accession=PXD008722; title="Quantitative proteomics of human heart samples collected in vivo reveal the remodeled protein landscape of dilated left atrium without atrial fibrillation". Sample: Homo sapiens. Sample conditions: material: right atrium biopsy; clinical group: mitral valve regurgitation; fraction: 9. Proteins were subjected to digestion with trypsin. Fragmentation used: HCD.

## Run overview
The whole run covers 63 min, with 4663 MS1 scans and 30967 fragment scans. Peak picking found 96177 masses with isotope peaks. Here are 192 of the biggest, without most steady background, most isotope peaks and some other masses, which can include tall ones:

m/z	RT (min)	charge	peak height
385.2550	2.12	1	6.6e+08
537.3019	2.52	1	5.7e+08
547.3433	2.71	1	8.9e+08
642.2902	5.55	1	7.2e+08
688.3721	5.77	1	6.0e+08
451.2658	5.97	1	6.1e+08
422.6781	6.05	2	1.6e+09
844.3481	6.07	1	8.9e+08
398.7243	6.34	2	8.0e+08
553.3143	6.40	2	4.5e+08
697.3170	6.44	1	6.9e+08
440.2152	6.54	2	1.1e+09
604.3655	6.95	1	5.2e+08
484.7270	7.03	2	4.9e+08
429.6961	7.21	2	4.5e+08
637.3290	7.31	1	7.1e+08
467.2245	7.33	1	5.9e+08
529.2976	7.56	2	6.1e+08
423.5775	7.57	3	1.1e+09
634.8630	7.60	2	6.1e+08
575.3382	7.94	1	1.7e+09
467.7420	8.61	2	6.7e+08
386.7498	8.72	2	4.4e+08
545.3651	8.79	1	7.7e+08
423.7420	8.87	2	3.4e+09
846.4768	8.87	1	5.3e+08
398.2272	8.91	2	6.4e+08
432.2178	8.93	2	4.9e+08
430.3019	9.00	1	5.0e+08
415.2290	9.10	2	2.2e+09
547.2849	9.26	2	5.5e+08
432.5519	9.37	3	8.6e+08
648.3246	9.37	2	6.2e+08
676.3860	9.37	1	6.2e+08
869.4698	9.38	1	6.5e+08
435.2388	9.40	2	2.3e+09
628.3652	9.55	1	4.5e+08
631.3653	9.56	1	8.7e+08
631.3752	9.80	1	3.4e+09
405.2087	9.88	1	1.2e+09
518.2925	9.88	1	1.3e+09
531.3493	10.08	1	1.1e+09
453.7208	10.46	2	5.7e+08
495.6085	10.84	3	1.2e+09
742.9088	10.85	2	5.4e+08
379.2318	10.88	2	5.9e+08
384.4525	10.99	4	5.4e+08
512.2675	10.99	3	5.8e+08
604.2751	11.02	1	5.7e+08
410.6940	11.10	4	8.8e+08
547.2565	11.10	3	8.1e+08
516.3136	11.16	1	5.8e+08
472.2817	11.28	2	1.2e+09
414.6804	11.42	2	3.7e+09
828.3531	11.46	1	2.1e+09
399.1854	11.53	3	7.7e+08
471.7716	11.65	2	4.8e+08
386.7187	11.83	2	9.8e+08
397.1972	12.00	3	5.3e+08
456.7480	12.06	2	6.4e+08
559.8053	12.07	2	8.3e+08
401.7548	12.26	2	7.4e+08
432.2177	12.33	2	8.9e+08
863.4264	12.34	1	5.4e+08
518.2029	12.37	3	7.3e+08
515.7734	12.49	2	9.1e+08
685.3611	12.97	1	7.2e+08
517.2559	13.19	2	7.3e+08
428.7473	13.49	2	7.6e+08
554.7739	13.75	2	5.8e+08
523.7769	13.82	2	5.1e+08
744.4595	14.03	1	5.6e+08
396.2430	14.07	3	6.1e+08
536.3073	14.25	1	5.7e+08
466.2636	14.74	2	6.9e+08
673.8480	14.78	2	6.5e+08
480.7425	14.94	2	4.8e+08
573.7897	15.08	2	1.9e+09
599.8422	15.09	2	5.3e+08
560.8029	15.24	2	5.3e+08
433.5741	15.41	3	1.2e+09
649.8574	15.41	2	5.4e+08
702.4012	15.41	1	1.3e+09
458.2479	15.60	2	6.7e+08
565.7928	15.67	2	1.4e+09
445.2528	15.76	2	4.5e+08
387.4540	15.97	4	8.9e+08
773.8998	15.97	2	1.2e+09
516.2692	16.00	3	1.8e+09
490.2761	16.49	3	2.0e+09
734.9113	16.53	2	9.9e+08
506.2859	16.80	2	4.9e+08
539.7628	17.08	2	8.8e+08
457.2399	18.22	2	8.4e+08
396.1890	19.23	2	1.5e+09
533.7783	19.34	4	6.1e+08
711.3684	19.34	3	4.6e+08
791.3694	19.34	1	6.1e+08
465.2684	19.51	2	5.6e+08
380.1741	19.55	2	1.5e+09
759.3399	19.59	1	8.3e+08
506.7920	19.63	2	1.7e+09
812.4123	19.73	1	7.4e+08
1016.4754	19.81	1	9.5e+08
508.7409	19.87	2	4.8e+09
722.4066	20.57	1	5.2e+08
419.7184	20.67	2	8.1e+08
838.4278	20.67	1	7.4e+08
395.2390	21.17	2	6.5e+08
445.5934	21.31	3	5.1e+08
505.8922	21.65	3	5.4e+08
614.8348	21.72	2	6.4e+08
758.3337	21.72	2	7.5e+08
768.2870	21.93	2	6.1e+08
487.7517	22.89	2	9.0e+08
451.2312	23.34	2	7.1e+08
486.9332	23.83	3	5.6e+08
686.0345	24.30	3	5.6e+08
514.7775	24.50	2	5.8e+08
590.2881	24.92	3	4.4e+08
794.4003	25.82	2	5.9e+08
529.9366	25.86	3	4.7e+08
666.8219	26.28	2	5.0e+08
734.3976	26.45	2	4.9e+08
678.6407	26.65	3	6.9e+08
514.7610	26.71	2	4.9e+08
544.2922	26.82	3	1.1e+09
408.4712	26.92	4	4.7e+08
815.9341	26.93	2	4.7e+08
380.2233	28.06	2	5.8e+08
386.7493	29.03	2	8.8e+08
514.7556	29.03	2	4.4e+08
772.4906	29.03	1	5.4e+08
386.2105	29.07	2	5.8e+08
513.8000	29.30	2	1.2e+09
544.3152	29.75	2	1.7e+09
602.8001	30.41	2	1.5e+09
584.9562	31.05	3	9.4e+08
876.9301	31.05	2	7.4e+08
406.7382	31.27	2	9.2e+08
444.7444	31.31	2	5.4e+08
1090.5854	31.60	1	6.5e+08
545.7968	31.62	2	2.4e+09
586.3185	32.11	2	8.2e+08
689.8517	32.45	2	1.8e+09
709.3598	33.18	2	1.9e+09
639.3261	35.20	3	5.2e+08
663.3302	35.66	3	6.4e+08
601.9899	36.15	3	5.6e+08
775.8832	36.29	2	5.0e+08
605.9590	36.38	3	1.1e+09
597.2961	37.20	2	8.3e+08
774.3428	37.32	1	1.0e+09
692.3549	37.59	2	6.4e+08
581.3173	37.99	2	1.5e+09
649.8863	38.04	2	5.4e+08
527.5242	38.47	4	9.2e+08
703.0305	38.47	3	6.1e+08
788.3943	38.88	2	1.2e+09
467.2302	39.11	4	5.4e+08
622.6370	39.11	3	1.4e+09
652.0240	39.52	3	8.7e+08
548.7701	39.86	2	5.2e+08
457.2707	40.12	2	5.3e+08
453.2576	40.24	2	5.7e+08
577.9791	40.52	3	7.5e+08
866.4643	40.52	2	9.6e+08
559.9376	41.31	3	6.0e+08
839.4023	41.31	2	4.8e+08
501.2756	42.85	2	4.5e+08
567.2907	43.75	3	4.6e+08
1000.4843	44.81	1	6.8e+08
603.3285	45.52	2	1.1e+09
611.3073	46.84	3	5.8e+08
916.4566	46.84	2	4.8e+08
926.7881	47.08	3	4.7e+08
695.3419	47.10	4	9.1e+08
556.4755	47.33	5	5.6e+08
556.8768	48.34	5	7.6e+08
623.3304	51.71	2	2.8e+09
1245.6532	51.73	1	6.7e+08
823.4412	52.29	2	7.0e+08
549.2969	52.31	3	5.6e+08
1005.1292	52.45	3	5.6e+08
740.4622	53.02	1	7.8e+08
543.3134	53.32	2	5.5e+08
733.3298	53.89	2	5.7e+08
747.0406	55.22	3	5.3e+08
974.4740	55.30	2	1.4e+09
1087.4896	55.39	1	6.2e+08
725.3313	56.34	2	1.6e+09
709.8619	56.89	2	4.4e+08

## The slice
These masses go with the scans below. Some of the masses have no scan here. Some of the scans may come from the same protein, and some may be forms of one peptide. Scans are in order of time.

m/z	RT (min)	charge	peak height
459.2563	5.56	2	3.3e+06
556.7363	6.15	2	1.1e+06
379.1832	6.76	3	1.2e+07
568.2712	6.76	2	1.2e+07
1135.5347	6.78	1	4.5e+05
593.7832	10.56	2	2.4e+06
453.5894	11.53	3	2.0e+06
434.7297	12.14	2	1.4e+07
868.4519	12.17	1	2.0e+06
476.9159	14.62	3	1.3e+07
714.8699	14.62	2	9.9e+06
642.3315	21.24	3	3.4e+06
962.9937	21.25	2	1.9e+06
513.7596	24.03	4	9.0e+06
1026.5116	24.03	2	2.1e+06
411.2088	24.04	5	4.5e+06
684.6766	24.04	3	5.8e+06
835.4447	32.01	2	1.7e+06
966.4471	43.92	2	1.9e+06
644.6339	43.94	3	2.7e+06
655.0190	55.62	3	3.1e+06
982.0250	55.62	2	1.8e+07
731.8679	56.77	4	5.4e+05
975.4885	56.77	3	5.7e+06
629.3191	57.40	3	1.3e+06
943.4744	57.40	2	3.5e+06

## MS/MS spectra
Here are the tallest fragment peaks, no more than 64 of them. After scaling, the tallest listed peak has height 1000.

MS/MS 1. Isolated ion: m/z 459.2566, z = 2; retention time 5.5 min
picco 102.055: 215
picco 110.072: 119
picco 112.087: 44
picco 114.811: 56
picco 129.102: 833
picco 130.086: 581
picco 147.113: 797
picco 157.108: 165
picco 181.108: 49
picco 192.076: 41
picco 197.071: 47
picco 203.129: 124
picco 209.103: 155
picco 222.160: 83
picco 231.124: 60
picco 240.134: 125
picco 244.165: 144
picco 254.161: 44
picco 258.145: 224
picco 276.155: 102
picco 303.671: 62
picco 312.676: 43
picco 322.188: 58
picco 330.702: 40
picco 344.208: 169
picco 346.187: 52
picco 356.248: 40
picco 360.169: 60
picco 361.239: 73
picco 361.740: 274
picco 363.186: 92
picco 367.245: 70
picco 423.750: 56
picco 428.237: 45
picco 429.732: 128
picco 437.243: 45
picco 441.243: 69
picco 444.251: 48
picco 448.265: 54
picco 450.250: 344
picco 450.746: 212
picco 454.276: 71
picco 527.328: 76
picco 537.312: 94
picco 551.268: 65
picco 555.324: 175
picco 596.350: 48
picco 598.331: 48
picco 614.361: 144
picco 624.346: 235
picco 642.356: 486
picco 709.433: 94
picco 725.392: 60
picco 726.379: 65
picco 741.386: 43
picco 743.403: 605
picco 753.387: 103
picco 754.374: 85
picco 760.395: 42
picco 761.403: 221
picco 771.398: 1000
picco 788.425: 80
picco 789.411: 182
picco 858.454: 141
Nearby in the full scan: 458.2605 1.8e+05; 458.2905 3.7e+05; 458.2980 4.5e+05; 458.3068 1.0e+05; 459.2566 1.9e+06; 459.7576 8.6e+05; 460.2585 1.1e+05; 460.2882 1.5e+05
Peptide: RPLSTSEK, 0.99
Fragment ions: 102.06 is imm(E); 112.09 is imm(R-NH3); 129.10 is y1-H2O; 130.09 is y1-NH3; 147.11 is y1; 254.16 is b2; 258.15 is y2-H2O; 276.16 is y2; 312.68 is b6-H2O^2; 363.19 is y3; 367.25 is b3; 450.25 is precursor-H2O^2; 450.75 is precursor-NH3^2; 454.28 is b4; 527.33 is a5; 537.31 is b5-H2O; 551.27 is y5; 555.32 is b5; 614.36 is a6; 624.35 is b6-H2O; 642.36 is b6; 743.40 is a7; 753.39 is b7-H2O; 754.37 is b7-NH3; 761.40 is y7; 771.40 is b7

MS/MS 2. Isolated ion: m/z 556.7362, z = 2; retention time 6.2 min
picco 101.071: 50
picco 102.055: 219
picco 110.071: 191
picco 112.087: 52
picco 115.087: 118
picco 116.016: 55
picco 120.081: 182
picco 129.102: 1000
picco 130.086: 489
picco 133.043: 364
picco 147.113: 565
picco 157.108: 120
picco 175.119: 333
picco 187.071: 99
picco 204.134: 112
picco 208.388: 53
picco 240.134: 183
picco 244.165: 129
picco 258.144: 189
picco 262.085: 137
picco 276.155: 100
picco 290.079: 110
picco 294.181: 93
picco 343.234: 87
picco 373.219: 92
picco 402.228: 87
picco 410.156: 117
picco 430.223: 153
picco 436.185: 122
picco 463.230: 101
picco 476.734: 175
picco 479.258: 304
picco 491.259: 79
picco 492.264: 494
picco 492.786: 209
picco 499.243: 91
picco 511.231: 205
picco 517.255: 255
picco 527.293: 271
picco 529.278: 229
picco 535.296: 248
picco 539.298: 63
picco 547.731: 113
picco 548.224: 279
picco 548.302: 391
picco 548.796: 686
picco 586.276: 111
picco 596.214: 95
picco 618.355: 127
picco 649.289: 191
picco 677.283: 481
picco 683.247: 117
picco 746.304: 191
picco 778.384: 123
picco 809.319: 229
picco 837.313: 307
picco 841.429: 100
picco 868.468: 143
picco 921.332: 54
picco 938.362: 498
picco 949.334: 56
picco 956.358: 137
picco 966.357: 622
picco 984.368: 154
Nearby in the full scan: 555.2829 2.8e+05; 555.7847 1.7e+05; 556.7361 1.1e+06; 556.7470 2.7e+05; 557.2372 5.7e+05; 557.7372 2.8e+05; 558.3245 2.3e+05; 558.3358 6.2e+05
Peptide: RC(+57.02)LSC(+57.02)C(+57.02)EK, 0.99
Fragment ions: 102.06 is imm(E); 112.09 is imm(R-NH3); 129.10 is y1-H2O; 130.09 is y1-NH3; 133.04 is imm(C(cam)); 147.11 is y1; 258.14 is y2-H2O; 276.16 is y2; 402.23 is a3; 410.16 is b6-H2O^2; 430.22 is b3; 436.19 is y3; 499.24 is b4-H2O; 517.26 is b4; 547.73 is precursor-H2O^2; 548.22 is precursor-NH3^2; 596.21 is y4; 649.29 is a5; 677.28 is b5; 683.25 is y5; 809.32 is a6; 837.31 is b6; 938.36 is a7; 949.33 is b7-NH3; 956.36 is y7; 966.36 is b7

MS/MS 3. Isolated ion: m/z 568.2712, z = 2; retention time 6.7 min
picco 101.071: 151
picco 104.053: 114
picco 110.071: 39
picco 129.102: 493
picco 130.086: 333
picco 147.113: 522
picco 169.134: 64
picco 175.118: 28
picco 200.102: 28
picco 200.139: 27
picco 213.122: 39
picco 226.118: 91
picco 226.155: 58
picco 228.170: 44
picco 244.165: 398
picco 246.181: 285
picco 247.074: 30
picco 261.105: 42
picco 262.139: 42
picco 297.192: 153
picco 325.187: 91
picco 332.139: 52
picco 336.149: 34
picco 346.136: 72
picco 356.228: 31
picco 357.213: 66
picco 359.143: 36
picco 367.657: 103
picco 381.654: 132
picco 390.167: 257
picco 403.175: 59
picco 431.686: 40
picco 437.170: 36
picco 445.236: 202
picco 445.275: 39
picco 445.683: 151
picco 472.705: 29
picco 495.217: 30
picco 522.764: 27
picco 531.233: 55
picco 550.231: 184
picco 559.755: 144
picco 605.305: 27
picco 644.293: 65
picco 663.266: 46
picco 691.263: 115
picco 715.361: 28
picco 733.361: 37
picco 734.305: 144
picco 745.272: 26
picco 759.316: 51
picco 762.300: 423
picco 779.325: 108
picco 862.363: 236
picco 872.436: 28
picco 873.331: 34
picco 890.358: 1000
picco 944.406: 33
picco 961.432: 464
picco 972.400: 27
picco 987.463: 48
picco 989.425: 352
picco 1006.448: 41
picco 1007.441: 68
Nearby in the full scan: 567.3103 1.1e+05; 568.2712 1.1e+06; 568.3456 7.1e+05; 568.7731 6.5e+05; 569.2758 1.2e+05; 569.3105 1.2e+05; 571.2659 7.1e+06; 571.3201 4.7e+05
Peptide: MDRQC(+57.02)AQVK, 0.99
Fragment ions: 101.07 is imm(Q); 104.05 is imm(M); 129.10 is y1-H2O; 130.09 is y1-NH3; 147.11 is y1; 200.10 is int(AQ); 228.17 is y2-H2O; 246.18 is y2; 247.07 is b2; 346.14 is b5^2; 356.23 is y3-H2O; 357.21 is y3-NH3; 381.65 is b6^2; 403.18 is b3; 437.17 is b7-NH3^2; 445.24 is y7^2; 445.28 is y4; 445.68 is b7^2; 495.22 is b8^2; 531.23 is b4; 559.76 is precursor-NH3^2; 605.31 is y5; 663.27 is a5; 691.26 is b5; 733.36 is y6; 734.31 is a6; 745.27 is b6-NH3; 762.30 is b6; 862.36 is a7; 872.44 is y7-NH3; 873.33 is b7-NH3; 890.36 is b7; 961.43 is a8; 972.40 is b8-NH3; 987.46 is y8-NH3; 989.43 is b8

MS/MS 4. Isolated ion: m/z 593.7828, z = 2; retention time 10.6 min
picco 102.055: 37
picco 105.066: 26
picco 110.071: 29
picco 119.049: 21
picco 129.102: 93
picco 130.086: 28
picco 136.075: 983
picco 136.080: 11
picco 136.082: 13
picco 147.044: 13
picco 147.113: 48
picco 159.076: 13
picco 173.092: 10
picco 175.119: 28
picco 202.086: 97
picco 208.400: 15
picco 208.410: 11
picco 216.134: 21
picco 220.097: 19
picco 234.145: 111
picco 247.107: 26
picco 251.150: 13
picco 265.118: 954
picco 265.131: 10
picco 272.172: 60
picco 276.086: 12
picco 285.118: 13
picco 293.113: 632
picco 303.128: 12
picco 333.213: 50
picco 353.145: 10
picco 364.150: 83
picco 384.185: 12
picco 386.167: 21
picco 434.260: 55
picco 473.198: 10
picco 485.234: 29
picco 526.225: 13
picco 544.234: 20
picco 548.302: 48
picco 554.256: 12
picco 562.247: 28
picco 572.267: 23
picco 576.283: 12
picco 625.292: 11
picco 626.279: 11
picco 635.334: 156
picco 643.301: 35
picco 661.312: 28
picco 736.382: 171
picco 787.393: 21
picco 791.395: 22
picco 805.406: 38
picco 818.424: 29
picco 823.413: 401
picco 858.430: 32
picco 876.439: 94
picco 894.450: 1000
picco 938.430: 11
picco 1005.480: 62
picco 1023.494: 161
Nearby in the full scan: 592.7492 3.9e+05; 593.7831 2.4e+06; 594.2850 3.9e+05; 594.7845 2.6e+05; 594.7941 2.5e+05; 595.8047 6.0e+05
Peptide: YQ(+0.98)ASTSNTVSK, 0.99
Fragment ions: 129.10 is y1-H2O; 130.09 is y1-NH3; 136.08 is imm(Y); 147.11 is y1; 159.08 is int(AS); 216.13 is y2-H2O; 234.15 is y2; 265.12 is a2; 276.09 is b2-NH3; 285.12 is int(TSN-H2O); 293.11 is b2; 303.13 is int(TSN); 333.21 is y3; 364.15 is b3; 434.26 is y4; 548.30 is y5; 635.33 is y6; 736.38 is y7; 805.41 is y8-H2O; 823.41 is y8; 876.44 is y9-H2O; 894.45 is y9; 1005.48 is y10-H2O; 1023.49 is y10

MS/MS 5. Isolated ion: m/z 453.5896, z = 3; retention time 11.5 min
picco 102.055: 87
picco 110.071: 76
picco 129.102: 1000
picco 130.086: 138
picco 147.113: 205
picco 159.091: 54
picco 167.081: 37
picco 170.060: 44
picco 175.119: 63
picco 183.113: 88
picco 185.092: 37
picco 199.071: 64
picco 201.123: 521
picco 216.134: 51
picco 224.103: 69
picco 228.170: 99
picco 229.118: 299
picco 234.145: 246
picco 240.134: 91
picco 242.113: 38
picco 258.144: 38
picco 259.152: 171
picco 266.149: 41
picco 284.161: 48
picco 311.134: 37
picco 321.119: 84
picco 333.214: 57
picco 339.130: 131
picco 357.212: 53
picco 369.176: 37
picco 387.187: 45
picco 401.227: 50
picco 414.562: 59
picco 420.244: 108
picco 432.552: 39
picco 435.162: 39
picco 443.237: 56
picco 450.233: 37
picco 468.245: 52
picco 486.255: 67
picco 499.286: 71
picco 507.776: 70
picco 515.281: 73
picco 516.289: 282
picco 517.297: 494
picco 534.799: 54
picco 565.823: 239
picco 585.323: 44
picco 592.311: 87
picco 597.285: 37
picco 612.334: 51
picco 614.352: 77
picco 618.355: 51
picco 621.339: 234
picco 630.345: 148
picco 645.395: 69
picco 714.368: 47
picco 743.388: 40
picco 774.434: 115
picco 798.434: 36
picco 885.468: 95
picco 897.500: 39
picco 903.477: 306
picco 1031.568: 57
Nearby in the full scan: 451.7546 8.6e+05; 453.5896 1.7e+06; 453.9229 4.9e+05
Peptide: VEVKEEKPSVSK, 0.99
Fragment ions: 102.06 is imm(E); 129.10 is y1-H2O; 130.09 is y1-NH3; 147.11 is y1; 167.08 is int(PS-H2O); 185.09 is int(PS); 201.12 is a2; 216.13 is y2-H2O; 228.17 is int(VK); 229.12 is b2; 234.15 is y2; 240.13 is int(KE-H2O); 258.14 is int(KE); 259.15 is y5^2; 284.16 is b5-H2O^2; 333.21 is y3; 357.21 is int(EVK); 369.18 is int(KEE-H2O); 387.19 is int(KEE); 420.24 is y4; 443.24 is y8-H2O^2; 486.26 is int(EVKE); 499.29 is y5-H2O; 507.78 is y9-NH3^2; 515.28 is int(KEEK); 516.29 is y9^2; 517.30 is y5; 565.82 is y10^2; 585.32 is b5; 621.34 is y11-H2O^2; 630.35 is y11^2; 645.40 is y6; 714.37 is b6; 774.43 is y7; 885.47 is y8-H2O; 903.48 is y8; 1031.57 is y9

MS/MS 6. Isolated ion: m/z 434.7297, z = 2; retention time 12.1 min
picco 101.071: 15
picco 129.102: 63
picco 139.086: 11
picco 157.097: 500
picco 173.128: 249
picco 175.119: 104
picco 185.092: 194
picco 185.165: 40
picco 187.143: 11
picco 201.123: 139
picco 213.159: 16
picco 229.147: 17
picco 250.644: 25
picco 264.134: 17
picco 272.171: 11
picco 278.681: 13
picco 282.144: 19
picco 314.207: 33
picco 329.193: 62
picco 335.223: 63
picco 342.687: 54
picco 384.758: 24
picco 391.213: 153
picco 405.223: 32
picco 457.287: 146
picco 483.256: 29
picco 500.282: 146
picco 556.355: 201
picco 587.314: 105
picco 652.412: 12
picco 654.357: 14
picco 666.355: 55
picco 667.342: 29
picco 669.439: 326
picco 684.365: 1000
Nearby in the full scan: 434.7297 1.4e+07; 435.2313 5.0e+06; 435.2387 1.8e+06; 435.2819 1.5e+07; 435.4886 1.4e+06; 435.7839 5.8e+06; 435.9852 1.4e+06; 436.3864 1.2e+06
Peptide: SPPSPVER, 0.99
Fragment ions: 157.10 is a2; 175.12 is y1; 185.09 is b2; 250.64 is y4^2; 264.13 is b3-H2O; 282.14 is b3; 342.69 is y6^2; 391.21 is y7^2; 483.26 is y4-NH3; 500.28 is y4; 587.31 is y5; 666.36 is y6-H2O; 667.34 is y6-NH3; 684.37 is y6
Apparently also in the isolation window: TVIVKGPR, charge 2, m/z 435.28; its peaks: 201.12 is b2; 272.17 is y2; 314.21 is b3; 329.19 is y3; 457.29 is y4; 556.36 is y5; 669.44 is y6

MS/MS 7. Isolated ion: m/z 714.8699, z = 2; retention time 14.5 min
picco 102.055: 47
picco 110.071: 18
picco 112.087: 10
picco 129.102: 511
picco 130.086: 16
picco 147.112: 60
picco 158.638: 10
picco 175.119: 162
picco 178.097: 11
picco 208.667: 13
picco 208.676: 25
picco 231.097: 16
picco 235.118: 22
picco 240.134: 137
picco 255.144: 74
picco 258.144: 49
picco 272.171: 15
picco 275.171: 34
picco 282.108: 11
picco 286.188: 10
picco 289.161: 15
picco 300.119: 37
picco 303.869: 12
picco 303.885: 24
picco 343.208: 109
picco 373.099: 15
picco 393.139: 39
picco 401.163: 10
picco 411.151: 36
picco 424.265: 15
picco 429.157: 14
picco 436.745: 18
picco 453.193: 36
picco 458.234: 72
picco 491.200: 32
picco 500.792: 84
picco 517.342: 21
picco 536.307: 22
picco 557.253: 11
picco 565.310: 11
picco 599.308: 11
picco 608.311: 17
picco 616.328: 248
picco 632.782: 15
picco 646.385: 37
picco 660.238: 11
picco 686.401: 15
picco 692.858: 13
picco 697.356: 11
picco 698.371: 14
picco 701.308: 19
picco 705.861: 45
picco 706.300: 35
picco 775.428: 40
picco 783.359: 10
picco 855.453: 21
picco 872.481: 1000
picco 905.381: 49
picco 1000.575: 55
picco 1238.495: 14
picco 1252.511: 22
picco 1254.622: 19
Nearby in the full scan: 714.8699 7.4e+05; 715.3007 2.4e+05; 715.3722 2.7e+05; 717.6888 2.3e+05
Peptide: (-17.03)-QSTEKPEETLKR, 0.99
Fragment ions: 102.06 is imm(E); 112.09 is imm(R-NH3); 175.12 is y1; 231.10 is int(TE); 240.13 is int(EK-H2O); 258.14 is int(EK); 282.11 is b3-H2O; 286.19 is y2-NH3; 300.12 is b3; 401.16 is a4; 411.15 is b4-H2O; 429.16 is b4; 436.75 is y7^2; 500.79 is y8^2; 517.34 is y4; 557.25 is b5; 565.31 is y9^2; 646.39 is y5; 698.37 is int(PEETLK); 705.86 is precursor-H2O^2; 775.43 is y6; 783.36 is b7; 855.45 is y7-NH3; 872.48 is y7; 1000.58 is y8; 1254.62 is b11

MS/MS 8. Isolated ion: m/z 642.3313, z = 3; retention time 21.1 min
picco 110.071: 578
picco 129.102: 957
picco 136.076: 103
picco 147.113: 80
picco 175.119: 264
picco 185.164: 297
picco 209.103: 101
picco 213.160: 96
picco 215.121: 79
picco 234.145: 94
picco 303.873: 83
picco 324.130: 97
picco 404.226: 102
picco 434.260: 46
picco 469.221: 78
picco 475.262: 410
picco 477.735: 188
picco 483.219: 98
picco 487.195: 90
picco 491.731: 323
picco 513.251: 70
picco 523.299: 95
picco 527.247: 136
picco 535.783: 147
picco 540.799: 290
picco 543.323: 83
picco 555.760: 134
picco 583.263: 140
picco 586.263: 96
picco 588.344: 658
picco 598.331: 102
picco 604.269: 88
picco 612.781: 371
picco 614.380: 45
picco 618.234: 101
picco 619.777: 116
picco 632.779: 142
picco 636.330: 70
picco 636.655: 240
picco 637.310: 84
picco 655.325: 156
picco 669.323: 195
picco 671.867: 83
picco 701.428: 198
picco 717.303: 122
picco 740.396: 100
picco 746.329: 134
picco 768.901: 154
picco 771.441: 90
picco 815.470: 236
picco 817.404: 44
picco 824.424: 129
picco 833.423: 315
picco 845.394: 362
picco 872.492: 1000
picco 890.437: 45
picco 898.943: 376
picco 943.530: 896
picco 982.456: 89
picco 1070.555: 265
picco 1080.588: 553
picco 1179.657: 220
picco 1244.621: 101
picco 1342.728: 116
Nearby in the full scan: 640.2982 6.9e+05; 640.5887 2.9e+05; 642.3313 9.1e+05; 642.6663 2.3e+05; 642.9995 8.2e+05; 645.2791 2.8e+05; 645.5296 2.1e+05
Peptide: KMEGHYVHAGNIIATQR, 0.99
Fragment ions: 110.07 is imm(H); 136.08 is imm(Y); 175.12 is y1; 209.10 is int(HA); 324.13 is int(EGH); 404.23 is y3; 475.26 is y4; 483.22 is b8-NH3^2; 487.20 is int(EGHY); 491.73 is b8^2; 527.25 is b9^2; 540.80 is y10^2; 555.76 is b10^2; 583.26 is b5; 588.34 is y5; 604.27 is b11-NH3^2; 612.78 is b11^2; 636.33 is precursor-H2O^3; 636.66 is precursor-NH3^3; 669.32 is b12^2; 671.87 is y12^2; 701.43 is y6; 740.40 is y13^2; 746.33 is b6; 768.90 is y14^2; 815.47 is y7; 817.40 is a7; 824.42 is y15-H2O^2; 833.42 is y15^2; 845.39 is b7; 872.49 is y8; 890.44 is y16-NH3^2; 898.94 is y16^2; 943.53 is y9; 982.46 is b8; 1080.59 is y10; 1179.66 is y11; 1342.73 is y12

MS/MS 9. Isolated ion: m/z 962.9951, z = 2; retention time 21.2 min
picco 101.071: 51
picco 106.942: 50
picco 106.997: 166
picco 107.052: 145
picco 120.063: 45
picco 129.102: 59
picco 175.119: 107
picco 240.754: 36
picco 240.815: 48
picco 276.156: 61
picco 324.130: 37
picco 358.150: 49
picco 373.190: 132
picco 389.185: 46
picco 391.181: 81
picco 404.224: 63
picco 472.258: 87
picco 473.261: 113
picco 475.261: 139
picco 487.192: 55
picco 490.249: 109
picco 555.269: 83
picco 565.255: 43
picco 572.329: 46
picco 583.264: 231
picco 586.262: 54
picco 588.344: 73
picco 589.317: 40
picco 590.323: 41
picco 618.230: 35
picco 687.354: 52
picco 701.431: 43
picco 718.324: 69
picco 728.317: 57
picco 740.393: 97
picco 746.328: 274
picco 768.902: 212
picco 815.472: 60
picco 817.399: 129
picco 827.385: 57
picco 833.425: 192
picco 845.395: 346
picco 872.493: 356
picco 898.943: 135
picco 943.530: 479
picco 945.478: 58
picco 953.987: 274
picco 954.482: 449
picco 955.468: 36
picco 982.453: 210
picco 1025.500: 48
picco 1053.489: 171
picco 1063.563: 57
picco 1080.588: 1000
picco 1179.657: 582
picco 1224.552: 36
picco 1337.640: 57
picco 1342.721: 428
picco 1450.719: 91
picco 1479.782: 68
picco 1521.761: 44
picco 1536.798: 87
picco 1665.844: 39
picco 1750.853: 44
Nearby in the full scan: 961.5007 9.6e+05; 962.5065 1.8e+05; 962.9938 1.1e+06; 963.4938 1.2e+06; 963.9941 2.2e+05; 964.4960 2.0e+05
Same neutral mass as scan 8, at another charge and at about the same time. Recurring here: scan 8's y9, y10, y11, y12, y13^2, y14^2, y15^2 and y16^2.
Peptide: KMEGHYVHAGNIIATQR, 0.99
Fragment ions: 101.07 is imm(Q); 175.12 is y1; 324.13 is int(EGH); 358.15 is int(GHY); 389.19 is b3; 404.22 is y3; 475.26 is y4; 487.19 is int(EGHY); 555.27 is a5; 565.26 is b5-H2O; 583.26 is b5; 588.34 is y5; 701.43 is y6; 728.32 is b6-H2O; 740.39 is y13^2; 746.33 is b6; 768.90 is y14^2; 815.47 is y7; 817.40 is a7; 827.39 is b7-H2O; 833.43 is y15^2; 845.40 is b7; 872.49 is y8; 898.94 is y16^2; 943.53 is y9; 953.99 is precursor-H2O^2; 954.48 is precursor-NH3^2; 982.45 is b8; 1025.50 is a9; 1053.49 is b9; 1063.56 is y10-NH3; 1080.59 is y10; 1179.66 is y11; 1224.55 is b11; 1337.64 is b12; 1342.72 is y12; 1450.72 is b13; 1479.78 is y13; 1521.76 is b14; 1536.80 is y14; 1665.84 is y15; 1750.85 is b16

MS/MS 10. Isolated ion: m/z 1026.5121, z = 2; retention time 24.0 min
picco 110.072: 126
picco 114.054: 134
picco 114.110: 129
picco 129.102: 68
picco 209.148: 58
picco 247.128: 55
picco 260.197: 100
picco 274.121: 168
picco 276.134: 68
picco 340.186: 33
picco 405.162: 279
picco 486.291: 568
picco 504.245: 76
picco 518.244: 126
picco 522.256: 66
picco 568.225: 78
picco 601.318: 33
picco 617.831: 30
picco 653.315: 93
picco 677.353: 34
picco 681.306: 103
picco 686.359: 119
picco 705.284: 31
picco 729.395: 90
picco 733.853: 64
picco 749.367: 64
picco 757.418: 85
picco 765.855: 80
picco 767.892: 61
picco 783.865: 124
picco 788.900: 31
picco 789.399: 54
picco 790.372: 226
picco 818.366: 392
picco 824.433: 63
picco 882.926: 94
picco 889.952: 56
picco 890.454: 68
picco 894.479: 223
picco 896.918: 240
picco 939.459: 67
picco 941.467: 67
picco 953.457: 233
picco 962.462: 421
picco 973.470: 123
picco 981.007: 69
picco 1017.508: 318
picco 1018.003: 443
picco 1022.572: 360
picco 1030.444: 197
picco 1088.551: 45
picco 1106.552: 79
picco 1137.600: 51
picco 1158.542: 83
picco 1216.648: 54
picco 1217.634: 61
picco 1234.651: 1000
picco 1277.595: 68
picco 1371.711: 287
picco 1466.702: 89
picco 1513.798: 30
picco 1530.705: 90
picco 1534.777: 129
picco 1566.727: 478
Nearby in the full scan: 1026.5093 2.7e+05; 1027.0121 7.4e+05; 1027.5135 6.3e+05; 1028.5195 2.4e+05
Peptide: LC(+57.02)MLYHPDKHRDPELK, 0.99
Fragment ions: 110.07 is imm(H); 129.10 is y1-H2O; 260.20 is y2; 274.12 is b2; 340.19 is int(PEL); 405.16 is b3; 486.29 is y4; 518.24 is b4; 568.23 is int(C(+57.02)MLY); 601.32 is y5; 617.83 is y10^2; 653.32 is a5; 677.35 is y11-H2O^2; 681.31 is b5; 686.36 is y11^2; 749.37 is int(PDKHRD); 757.42 is y6; 767.89 is y12^2; 783.87 is b12^2; 790.37 is a6; 818.37 is b6; 824.43 is y13^2; 889.95 is y14^2; 890.45 is y14^2 M+1; 894.48 is y7; 896.92 is b14^2; 953.46 is b15^2; 1017.51 is precursor-H2O^2; 1018.00 is precursor-NH3^2; 1022.57 is y8; 1030.44 is b8; 1137.60 is y9; 1158.54 is b9; 1216.65 is y10-H2O; 1217.63 is y10-NH3; 1234.65 is y10; 1277.60 is b10-H2O; 1371.71 is y11; 1534.78 is y12; 1566.73 is b12

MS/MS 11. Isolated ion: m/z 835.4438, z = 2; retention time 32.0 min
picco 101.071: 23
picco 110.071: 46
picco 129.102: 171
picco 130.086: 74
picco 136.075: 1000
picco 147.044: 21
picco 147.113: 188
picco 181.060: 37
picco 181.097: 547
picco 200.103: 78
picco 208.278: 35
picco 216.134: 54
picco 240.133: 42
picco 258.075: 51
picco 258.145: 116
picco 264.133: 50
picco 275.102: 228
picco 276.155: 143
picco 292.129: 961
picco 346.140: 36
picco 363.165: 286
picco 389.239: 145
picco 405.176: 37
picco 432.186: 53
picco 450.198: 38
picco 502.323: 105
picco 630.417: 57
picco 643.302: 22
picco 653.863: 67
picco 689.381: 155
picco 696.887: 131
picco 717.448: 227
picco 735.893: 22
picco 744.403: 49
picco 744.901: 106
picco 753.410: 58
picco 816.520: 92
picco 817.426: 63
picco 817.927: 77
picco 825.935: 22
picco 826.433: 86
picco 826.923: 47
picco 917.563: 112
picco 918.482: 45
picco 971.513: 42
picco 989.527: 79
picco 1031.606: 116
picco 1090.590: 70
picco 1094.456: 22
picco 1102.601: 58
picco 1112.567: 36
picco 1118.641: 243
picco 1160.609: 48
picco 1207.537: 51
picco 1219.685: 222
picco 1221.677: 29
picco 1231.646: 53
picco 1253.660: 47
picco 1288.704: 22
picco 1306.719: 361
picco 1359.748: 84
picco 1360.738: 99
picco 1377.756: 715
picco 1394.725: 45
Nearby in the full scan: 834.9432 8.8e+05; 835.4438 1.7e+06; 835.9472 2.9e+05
Peptide: YQASTSNTVSKLLEK with an M+1 precursor, 0.99
Fragment ions: 101.07 is imm(Q); 129.10 is y1-H2O; 130.09 is y1-NH3; 136.08 is imm(Y); 147.11 is y1; 200.10 is int(QA); 216.13 is int(SK); 258.15 is y2-H2O; 264.13 is a2; 275.10 is b2-NH3; 276.16 is y2; 292.13 is b2; 346.14 is b3-NH3; 363.17 is b3; 389.24 is y3; 432.19 is b4-H2O; 450.20 is b4; 502.32 is y4; 630.42 is y5; 653.86 is y12^2; 689.38 is y13^2; 717.45 is y6; 744.40 is y14-H2O^2; 744.90 is y14-NH3^2; 753.41 is y14^2; 816.52 is y7; 825.94 is precursor-H2O^2; 826.43 is precursor-NH3^2; 917.56 is y8; 1031.61 is y9; 1118.64 is y10; 1219.69 is y11; 1288.70 is y12-H2O; 1306.72 is y12; 1359.75 is y13-H2O; 1360.74 is y13-NH3; 1377.76 is y13

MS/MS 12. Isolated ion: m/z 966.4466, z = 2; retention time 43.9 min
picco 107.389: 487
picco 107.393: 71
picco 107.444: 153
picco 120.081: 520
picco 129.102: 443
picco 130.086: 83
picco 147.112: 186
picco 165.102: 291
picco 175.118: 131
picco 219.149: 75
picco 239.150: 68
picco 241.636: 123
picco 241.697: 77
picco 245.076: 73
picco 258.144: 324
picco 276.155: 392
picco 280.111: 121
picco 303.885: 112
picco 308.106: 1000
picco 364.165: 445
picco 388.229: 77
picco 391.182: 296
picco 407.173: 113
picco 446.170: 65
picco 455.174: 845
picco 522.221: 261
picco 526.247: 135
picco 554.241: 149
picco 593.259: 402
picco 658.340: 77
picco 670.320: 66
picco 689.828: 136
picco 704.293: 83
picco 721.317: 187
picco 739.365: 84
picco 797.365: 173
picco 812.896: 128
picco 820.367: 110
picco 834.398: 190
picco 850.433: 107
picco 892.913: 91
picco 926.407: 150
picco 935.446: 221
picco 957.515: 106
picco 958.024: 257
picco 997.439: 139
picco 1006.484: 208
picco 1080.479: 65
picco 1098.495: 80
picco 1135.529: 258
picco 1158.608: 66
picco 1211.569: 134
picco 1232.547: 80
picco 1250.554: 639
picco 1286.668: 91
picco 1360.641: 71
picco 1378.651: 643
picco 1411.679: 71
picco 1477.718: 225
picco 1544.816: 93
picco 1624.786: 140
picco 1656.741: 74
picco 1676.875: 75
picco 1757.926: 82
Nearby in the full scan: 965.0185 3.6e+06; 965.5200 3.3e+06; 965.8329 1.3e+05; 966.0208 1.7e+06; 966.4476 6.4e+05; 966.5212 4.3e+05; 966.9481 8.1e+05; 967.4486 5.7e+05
Peptide: FC(+57.02)FVKDEATLQAMDEK, 0.99
Fragment ions: 120.08 is imm(F); 129.10 is y1-H2O; 130.09 is y1-NH3; 147.11 is y1; 245.08 is int(DE); 258.14 is y2-H2O; 276.16 is y2; 280.11 is a2; 308.11 is b2; 391.18 is y3; 407.17 is int(C(+57.02)FV); 446.17 is int(QAMD); 455.17 is b3; 522.22 is y4; 526.25 is a4; 554.24 is b4; 593.26 is y5; 670.32 is b11^2; 689.83 is y12^2; 704.29 is y6-NH3; 721.32 is y6; 739.37 is y13^2; 797.37 is b6; 812.90 is y14^2; 820.37 is b14-NH3^2; 834.40 is y7; 892.91 is y15^2; 926.41 is b7; 935.45 is y8; 997.44 is b8; 1006.48 is y9; 1080.48 is b9-H2O; 1098.50 is b9; 1135.53 is y10; 1211.57 is b10; 1232.55 is y11-H2O; 1250.55 is y11; 1360.64 is y12-H2O; 1378.65 is y12; 1477.72 is y13; 1624.79 is y14; 1656.74 is b14

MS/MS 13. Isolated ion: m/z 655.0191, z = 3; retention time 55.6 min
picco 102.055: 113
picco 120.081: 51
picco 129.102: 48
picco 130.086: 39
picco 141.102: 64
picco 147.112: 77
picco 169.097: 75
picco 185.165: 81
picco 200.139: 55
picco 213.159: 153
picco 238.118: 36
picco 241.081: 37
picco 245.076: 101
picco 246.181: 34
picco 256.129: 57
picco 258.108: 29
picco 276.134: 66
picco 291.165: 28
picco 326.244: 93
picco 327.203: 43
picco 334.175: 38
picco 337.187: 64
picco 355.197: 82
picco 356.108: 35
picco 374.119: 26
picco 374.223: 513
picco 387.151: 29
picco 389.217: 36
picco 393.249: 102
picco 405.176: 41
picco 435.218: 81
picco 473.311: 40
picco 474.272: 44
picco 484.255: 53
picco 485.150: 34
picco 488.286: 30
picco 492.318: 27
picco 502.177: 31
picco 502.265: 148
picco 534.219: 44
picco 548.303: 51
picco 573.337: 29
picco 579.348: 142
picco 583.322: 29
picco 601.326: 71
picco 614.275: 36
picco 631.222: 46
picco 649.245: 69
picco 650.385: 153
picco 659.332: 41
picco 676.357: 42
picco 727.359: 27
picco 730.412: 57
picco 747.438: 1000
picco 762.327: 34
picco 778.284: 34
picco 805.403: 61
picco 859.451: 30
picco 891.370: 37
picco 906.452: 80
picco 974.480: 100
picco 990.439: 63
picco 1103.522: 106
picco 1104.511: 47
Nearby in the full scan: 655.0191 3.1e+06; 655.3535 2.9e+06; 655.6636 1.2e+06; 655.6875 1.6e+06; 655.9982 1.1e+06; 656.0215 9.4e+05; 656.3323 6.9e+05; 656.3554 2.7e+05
Peptide: VLIFQEEN(+0.98)EIPASVFVK, 0.95 or VLIFQ(+0.98)EENEIPASVFVK, 0.05
The site of the modification is ambiguous.
Fragment ions (best match): 102.06 is imm(E); 120.08 is imm(F); 129.10 is y1-H2O; 130.09 is y1-NH3; 141.10 is int(PA-CO); 147.11 is y1; 169.10 is int(PA); 185.17 is a2; 213.16 is b2; 238.12 is int(PAS-H2O); 245.08 is int(EN(+0.98)); 246.18 is y2; 256.13 is int(PAS); 258.11 is int(QE); 276.13 is int(FQ); 326.24 is b3; 334.18 is int(SVF); 355.20 is int(PASV); 356.11 is int(EEN(+0.98)-H2O); 374.12 is int(EEN(+0.98)); 374.22 is y7^2; 387.15 is int(QEE); 389.22 is int(IFQ); 393.25 is y3; 405.18 is int(FQE); 473.31 is b4; 492.32 is y4; 502.18 is int(QEEN(+0.98)); 502.27 is int(PASVF); 534.22 is int(FQEE); 579.35 is y5; 650.39 is y6; 730.41 is b6; 747.44 is y7; 859.45 is b7; 974.48 is b8; 1103.52 is b9

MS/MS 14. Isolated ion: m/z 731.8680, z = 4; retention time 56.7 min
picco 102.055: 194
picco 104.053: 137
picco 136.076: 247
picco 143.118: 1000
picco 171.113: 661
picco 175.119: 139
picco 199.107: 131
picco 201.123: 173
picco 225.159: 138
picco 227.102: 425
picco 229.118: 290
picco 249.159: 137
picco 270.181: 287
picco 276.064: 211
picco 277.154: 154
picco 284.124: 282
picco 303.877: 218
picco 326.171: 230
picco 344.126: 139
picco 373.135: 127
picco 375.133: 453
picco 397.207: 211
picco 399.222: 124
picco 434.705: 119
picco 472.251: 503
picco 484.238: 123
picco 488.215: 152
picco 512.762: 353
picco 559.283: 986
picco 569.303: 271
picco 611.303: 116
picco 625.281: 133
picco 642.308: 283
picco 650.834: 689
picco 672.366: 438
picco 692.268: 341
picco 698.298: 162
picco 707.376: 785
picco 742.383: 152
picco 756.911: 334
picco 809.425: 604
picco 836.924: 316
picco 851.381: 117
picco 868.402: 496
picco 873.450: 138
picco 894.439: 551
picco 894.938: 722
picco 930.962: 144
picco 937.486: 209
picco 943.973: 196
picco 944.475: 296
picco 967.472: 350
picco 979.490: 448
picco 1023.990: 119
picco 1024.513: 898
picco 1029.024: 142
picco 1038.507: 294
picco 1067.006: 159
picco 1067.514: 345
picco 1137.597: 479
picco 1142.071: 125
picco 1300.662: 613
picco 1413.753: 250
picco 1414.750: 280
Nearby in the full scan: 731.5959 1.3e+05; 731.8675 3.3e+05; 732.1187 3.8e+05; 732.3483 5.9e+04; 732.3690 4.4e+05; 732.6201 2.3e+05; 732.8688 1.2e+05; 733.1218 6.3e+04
Peptide: GLVEENPEVAVDC(+57.02)VIYLSQHISPAER, 0.99
Fragment ions: 102.06 is imm(E); 136.08 is imm(Y); 143.12 is a2; 171.11 is b2; 175.12 is y1; 199.11 is int(PE-CO); 201.12 is int(LS); 227.10 is int(PE); 229.12 is int(VE); 249.16 is int(IY-CO); 270.18 is b3; 276.06 is int(DC(+57.02)); 277.15 is int(IY); 326.17 is int(PEV); 373.14 is int(EEN); 375.13 is int(VDC(+57.02)); 397.21 is int(PEVA); 399.22 is b4; 472.25 is y4; 488.22 is int(DC(+57.02)VI); 512.76 is y9^2; 559.28 is y5; 569.30 is y10^2; 611.30 is int(PEVAVD); 625.28 is b6-NH3; 642.31 is b6; 650.83 is y11^2; 672.37 is y6; 707.38 is y12^2; 756.91 is y13^2; 809.43 is y7; 836.92 is y14^2; 851.38 is b8-NH3; 868.40 is b8; 894.44 is y15^2; 894.94 is y15^2 M+1; 937.49 is y8; 943.97 is y16^2; 944.48 is y16^2 M+1; 967.47 is b9; 979.49 is y17^2; 1024.51 is y9; 1029.02 is y18^2; 1038.51 is b10; 1142.07 is y20^2; 1300.66 is y11; 1413.75 is y12; 1414.75 is y12 M+1

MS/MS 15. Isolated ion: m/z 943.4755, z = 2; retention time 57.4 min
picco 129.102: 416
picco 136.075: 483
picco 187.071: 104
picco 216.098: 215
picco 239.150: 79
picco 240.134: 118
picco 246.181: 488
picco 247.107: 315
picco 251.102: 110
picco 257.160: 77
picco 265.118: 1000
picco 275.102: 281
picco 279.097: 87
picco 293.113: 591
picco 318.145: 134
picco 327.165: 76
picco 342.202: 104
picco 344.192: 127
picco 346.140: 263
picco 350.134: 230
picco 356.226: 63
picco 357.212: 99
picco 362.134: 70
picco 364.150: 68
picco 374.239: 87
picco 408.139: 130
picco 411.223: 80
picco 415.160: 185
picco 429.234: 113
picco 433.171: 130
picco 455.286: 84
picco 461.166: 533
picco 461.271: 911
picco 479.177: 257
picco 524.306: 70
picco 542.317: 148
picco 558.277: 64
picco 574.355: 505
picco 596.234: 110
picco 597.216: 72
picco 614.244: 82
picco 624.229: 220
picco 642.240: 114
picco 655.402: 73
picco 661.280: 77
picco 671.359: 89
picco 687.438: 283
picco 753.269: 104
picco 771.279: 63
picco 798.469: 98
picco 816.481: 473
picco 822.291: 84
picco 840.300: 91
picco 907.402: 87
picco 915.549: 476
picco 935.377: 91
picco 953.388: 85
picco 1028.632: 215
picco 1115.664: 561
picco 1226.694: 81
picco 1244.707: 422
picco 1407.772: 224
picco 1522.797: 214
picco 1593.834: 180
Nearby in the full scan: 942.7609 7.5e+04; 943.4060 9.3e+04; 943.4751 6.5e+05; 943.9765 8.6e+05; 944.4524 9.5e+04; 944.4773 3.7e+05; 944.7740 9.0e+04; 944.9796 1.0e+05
Peptide: EYADYESLVEIISQKV, 0.99
Fragment ions: 136.08 is imm(Y); 187.07 is int(AD); 216.10 is int(SQ); 246.18 is y2; 251.10 is int(DY-CO); 257.16 is int(QK); 265.12 is a2; 275.10 is b2-H2O; 279.10 is int(DY); 293.11 is b2; 342.20 is int(LVE); 344.19 is int(SQK); 346.14 is b3-H2O; 350.13 is int(YAD); 356.23 is y3-H2O; 357.21 is y3-NH3; 364.15 is b3; 374.24 is y3; 408.14 is int(DYE); 429.23 is int(ESLV); 455.29 is int(LVEI); 461.17 is b4-H2O; 461.27 is y4; 479.18 is b4; 574.36 is y5; 614.24 is a5; 624.23 is b5-H2O; 642.24 is b5; 687.44 is y6; 753.27 is b6-H2O; 771.28 is b6; 798.47 is y7-H2O; 816.48 is y7; 840.30 is b7-H2O; 915.55 is y8; 953.39 is b8-H2O; 1028.63 is y9; 1115.66 is y10; 1226.69 is y11-H2O; 1244.71 is y11; 1407.77 is y12; 1522.80 is y13; 1593.83 is y14

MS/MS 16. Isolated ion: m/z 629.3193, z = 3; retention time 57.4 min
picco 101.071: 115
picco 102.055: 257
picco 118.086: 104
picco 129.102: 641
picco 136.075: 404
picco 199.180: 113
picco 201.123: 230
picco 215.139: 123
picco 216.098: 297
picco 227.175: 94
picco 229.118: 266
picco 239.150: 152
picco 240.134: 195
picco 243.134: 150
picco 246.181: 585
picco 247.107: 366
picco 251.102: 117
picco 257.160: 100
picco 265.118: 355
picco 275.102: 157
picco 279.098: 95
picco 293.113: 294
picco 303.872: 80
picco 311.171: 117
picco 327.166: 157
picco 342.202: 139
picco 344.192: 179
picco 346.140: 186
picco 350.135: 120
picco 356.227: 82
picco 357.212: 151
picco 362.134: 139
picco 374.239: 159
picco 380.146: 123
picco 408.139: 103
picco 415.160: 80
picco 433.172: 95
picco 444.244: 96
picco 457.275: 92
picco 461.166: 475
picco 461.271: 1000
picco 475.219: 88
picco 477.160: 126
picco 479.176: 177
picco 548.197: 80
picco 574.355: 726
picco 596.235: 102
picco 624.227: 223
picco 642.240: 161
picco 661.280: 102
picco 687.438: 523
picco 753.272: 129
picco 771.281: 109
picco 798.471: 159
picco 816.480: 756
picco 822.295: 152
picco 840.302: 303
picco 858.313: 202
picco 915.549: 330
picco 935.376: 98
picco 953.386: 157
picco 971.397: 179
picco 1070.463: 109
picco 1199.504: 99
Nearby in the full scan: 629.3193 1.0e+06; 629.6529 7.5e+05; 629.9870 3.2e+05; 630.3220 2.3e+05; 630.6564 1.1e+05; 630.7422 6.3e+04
The same neutral mass as scan 15, in a different charge state and at about the same time. Shared peaks include that scan's b6, y2, y3, y4, y5, y6, y7 and y8.
Peptide: EYADYESLVEIISQKV, 0.99
Fragment ions: 101.07 is imm(Q); 102.06 is a1; 118.09 is y1; 136.08 is imm(Y); 199.18 is int(II-CO); 201.12 is int(SL); 215.14 is int(EI-CO); 216.10 is int(SQ); 227.18 is int(II); 229.12 is int(VE); 243.13 is int(EI); 246.18 is y2; 251.10 is int(DY-CO); 257.16 is int(QK); 265.12 is a2; 275.10 is b2-H2O; 279.10 is int(DY); 293.11 is b2; 342.20 is int(LVE); 344.19 is int(SQK); 346.14 is b3-H2O; 350.14 is int(YAD); 356.23 is y3-H2O; 357.21 is y3-NH3; 362.13 is int(YES-H2O); 374.24 is y3; 380.15 is int(YES); 408.14 is int(DYE); 444.24 is y4-NH3; 457.28 is int(ISQK); 461.17 is b4-H2O; 461.27 is y4; 479.18 is b4; 574.36 is y5; 624.23 is b5-H2O; 642.24 is b5; 687.44 is y6; 753.27 is b6-H2O; 771.28 is b6; 798.47 is y7-H2O; 816.48 is y7; 840.30 is b7-H2O; 858.31 is b7; 915.55 is y8; 953.39 is b8-H2O; 971.40 is b8; 1070.46 is b9; 1199.50 is b10

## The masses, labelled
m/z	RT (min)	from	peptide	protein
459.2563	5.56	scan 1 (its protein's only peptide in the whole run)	RPLSTSEK	RNF123 (rests on one peptide)
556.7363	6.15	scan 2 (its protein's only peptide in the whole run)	RC(+57.02)LSC(+57.02)C(+57.02)EK	GIMAP8 (rests on one peptide)
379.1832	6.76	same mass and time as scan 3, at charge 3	MDRQC(+57.02)AQVK	CAVIN2
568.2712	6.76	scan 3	MDRQC(+57.02)AQVK	CAVIN2
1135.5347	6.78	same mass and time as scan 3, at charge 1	MDRQC(+57.02)AQVK	CAVIN2
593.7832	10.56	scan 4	YQ(+0.98)ASTSNTVSK	CAVIN2
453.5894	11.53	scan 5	VEVKEEKPSVSK	EPB41L2
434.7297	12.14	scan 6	SPPSPVER	AKAP12
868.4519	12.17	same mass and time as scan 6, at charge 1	SPPSPVER	AKAP12
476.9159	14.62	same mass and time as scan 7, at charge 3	(-17.03)-QSTEKPEETLKR	AKAP12
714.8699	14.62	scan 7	(-17.03)-QSTEKPEETLKR	AKAP12
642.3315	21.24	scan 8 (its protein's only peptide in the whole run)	KMEGHYVHAGNIIATQR	MRPL27 (rests on one peptide)
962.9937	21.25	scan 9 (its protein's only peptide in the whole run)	KMEGHYVHAGNIIATQR	MRPL27 (rests on one peptide)
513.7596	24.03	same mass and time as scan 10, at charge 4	LC(+57.02)MLYHPDKHRDPELK	DNAJC11
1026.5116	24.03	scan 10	LC(+57.02)MLYHPDKHRDPELK	DNAJC11
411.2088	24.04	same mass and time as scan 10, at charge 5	LC(+57.02)MLYHPDKHRDPELK	DNAJC11
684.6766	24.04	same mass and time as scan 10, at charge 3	LC(+57.02)MLYHPDKHRDPELK	DNAJC11
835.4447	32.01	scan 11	YQASTSNTVSKLLEK with an M+1 precursor	CAVIN2
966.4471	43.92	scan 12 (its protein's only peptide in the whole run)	FC(+57.02)FVKDEATLQAMDEK	KYAT1 (rests on one peptide)
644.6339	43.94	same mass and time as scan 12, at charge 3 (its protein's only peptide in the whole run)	FC(+57.02)FVKDEATLQAMDEK	KYAT1 (rests on one peptide)
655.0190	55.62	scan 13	VLIFQEEN(+0.98)EIPASVFVK (site uncertain)	CAVIN2
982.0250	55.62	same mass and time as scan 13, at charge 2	VLIFQEEN(+0.98)EIPASVFVK (site uncertain)	CAVIN2
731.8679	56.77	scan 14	GLVEENPEVAVDC(+57.02)VIYLSQHISPAER	ACACB
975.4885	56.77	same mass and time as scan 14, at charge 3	GLVEENPEVAVDC(+57.02)VIYLSQHISPAER	ACACB
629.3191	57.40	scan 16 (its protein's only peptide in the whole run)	EYADYESLVEIISQKV	MTRF1L (rests on one peptide)
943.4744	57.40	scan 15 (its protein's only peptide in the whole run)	EYADYESLVEIISQKV	MTRF1L (rests on one peptide)

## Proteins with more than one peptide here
- Scans 3, 4, 11 and 13: 4 peptides of Caveolae-associated protein 2 (CAVIN2, O95810). These scans cover residues 103-117, 132-140 and 157-173 of its 425 residues.
- Scans 6 and 7: 2 peptides of A-kinase anchor protein 12 (AKAP12, Q02952). These scans cover residues 234-245 and 1328-1335 of its 1782 residues.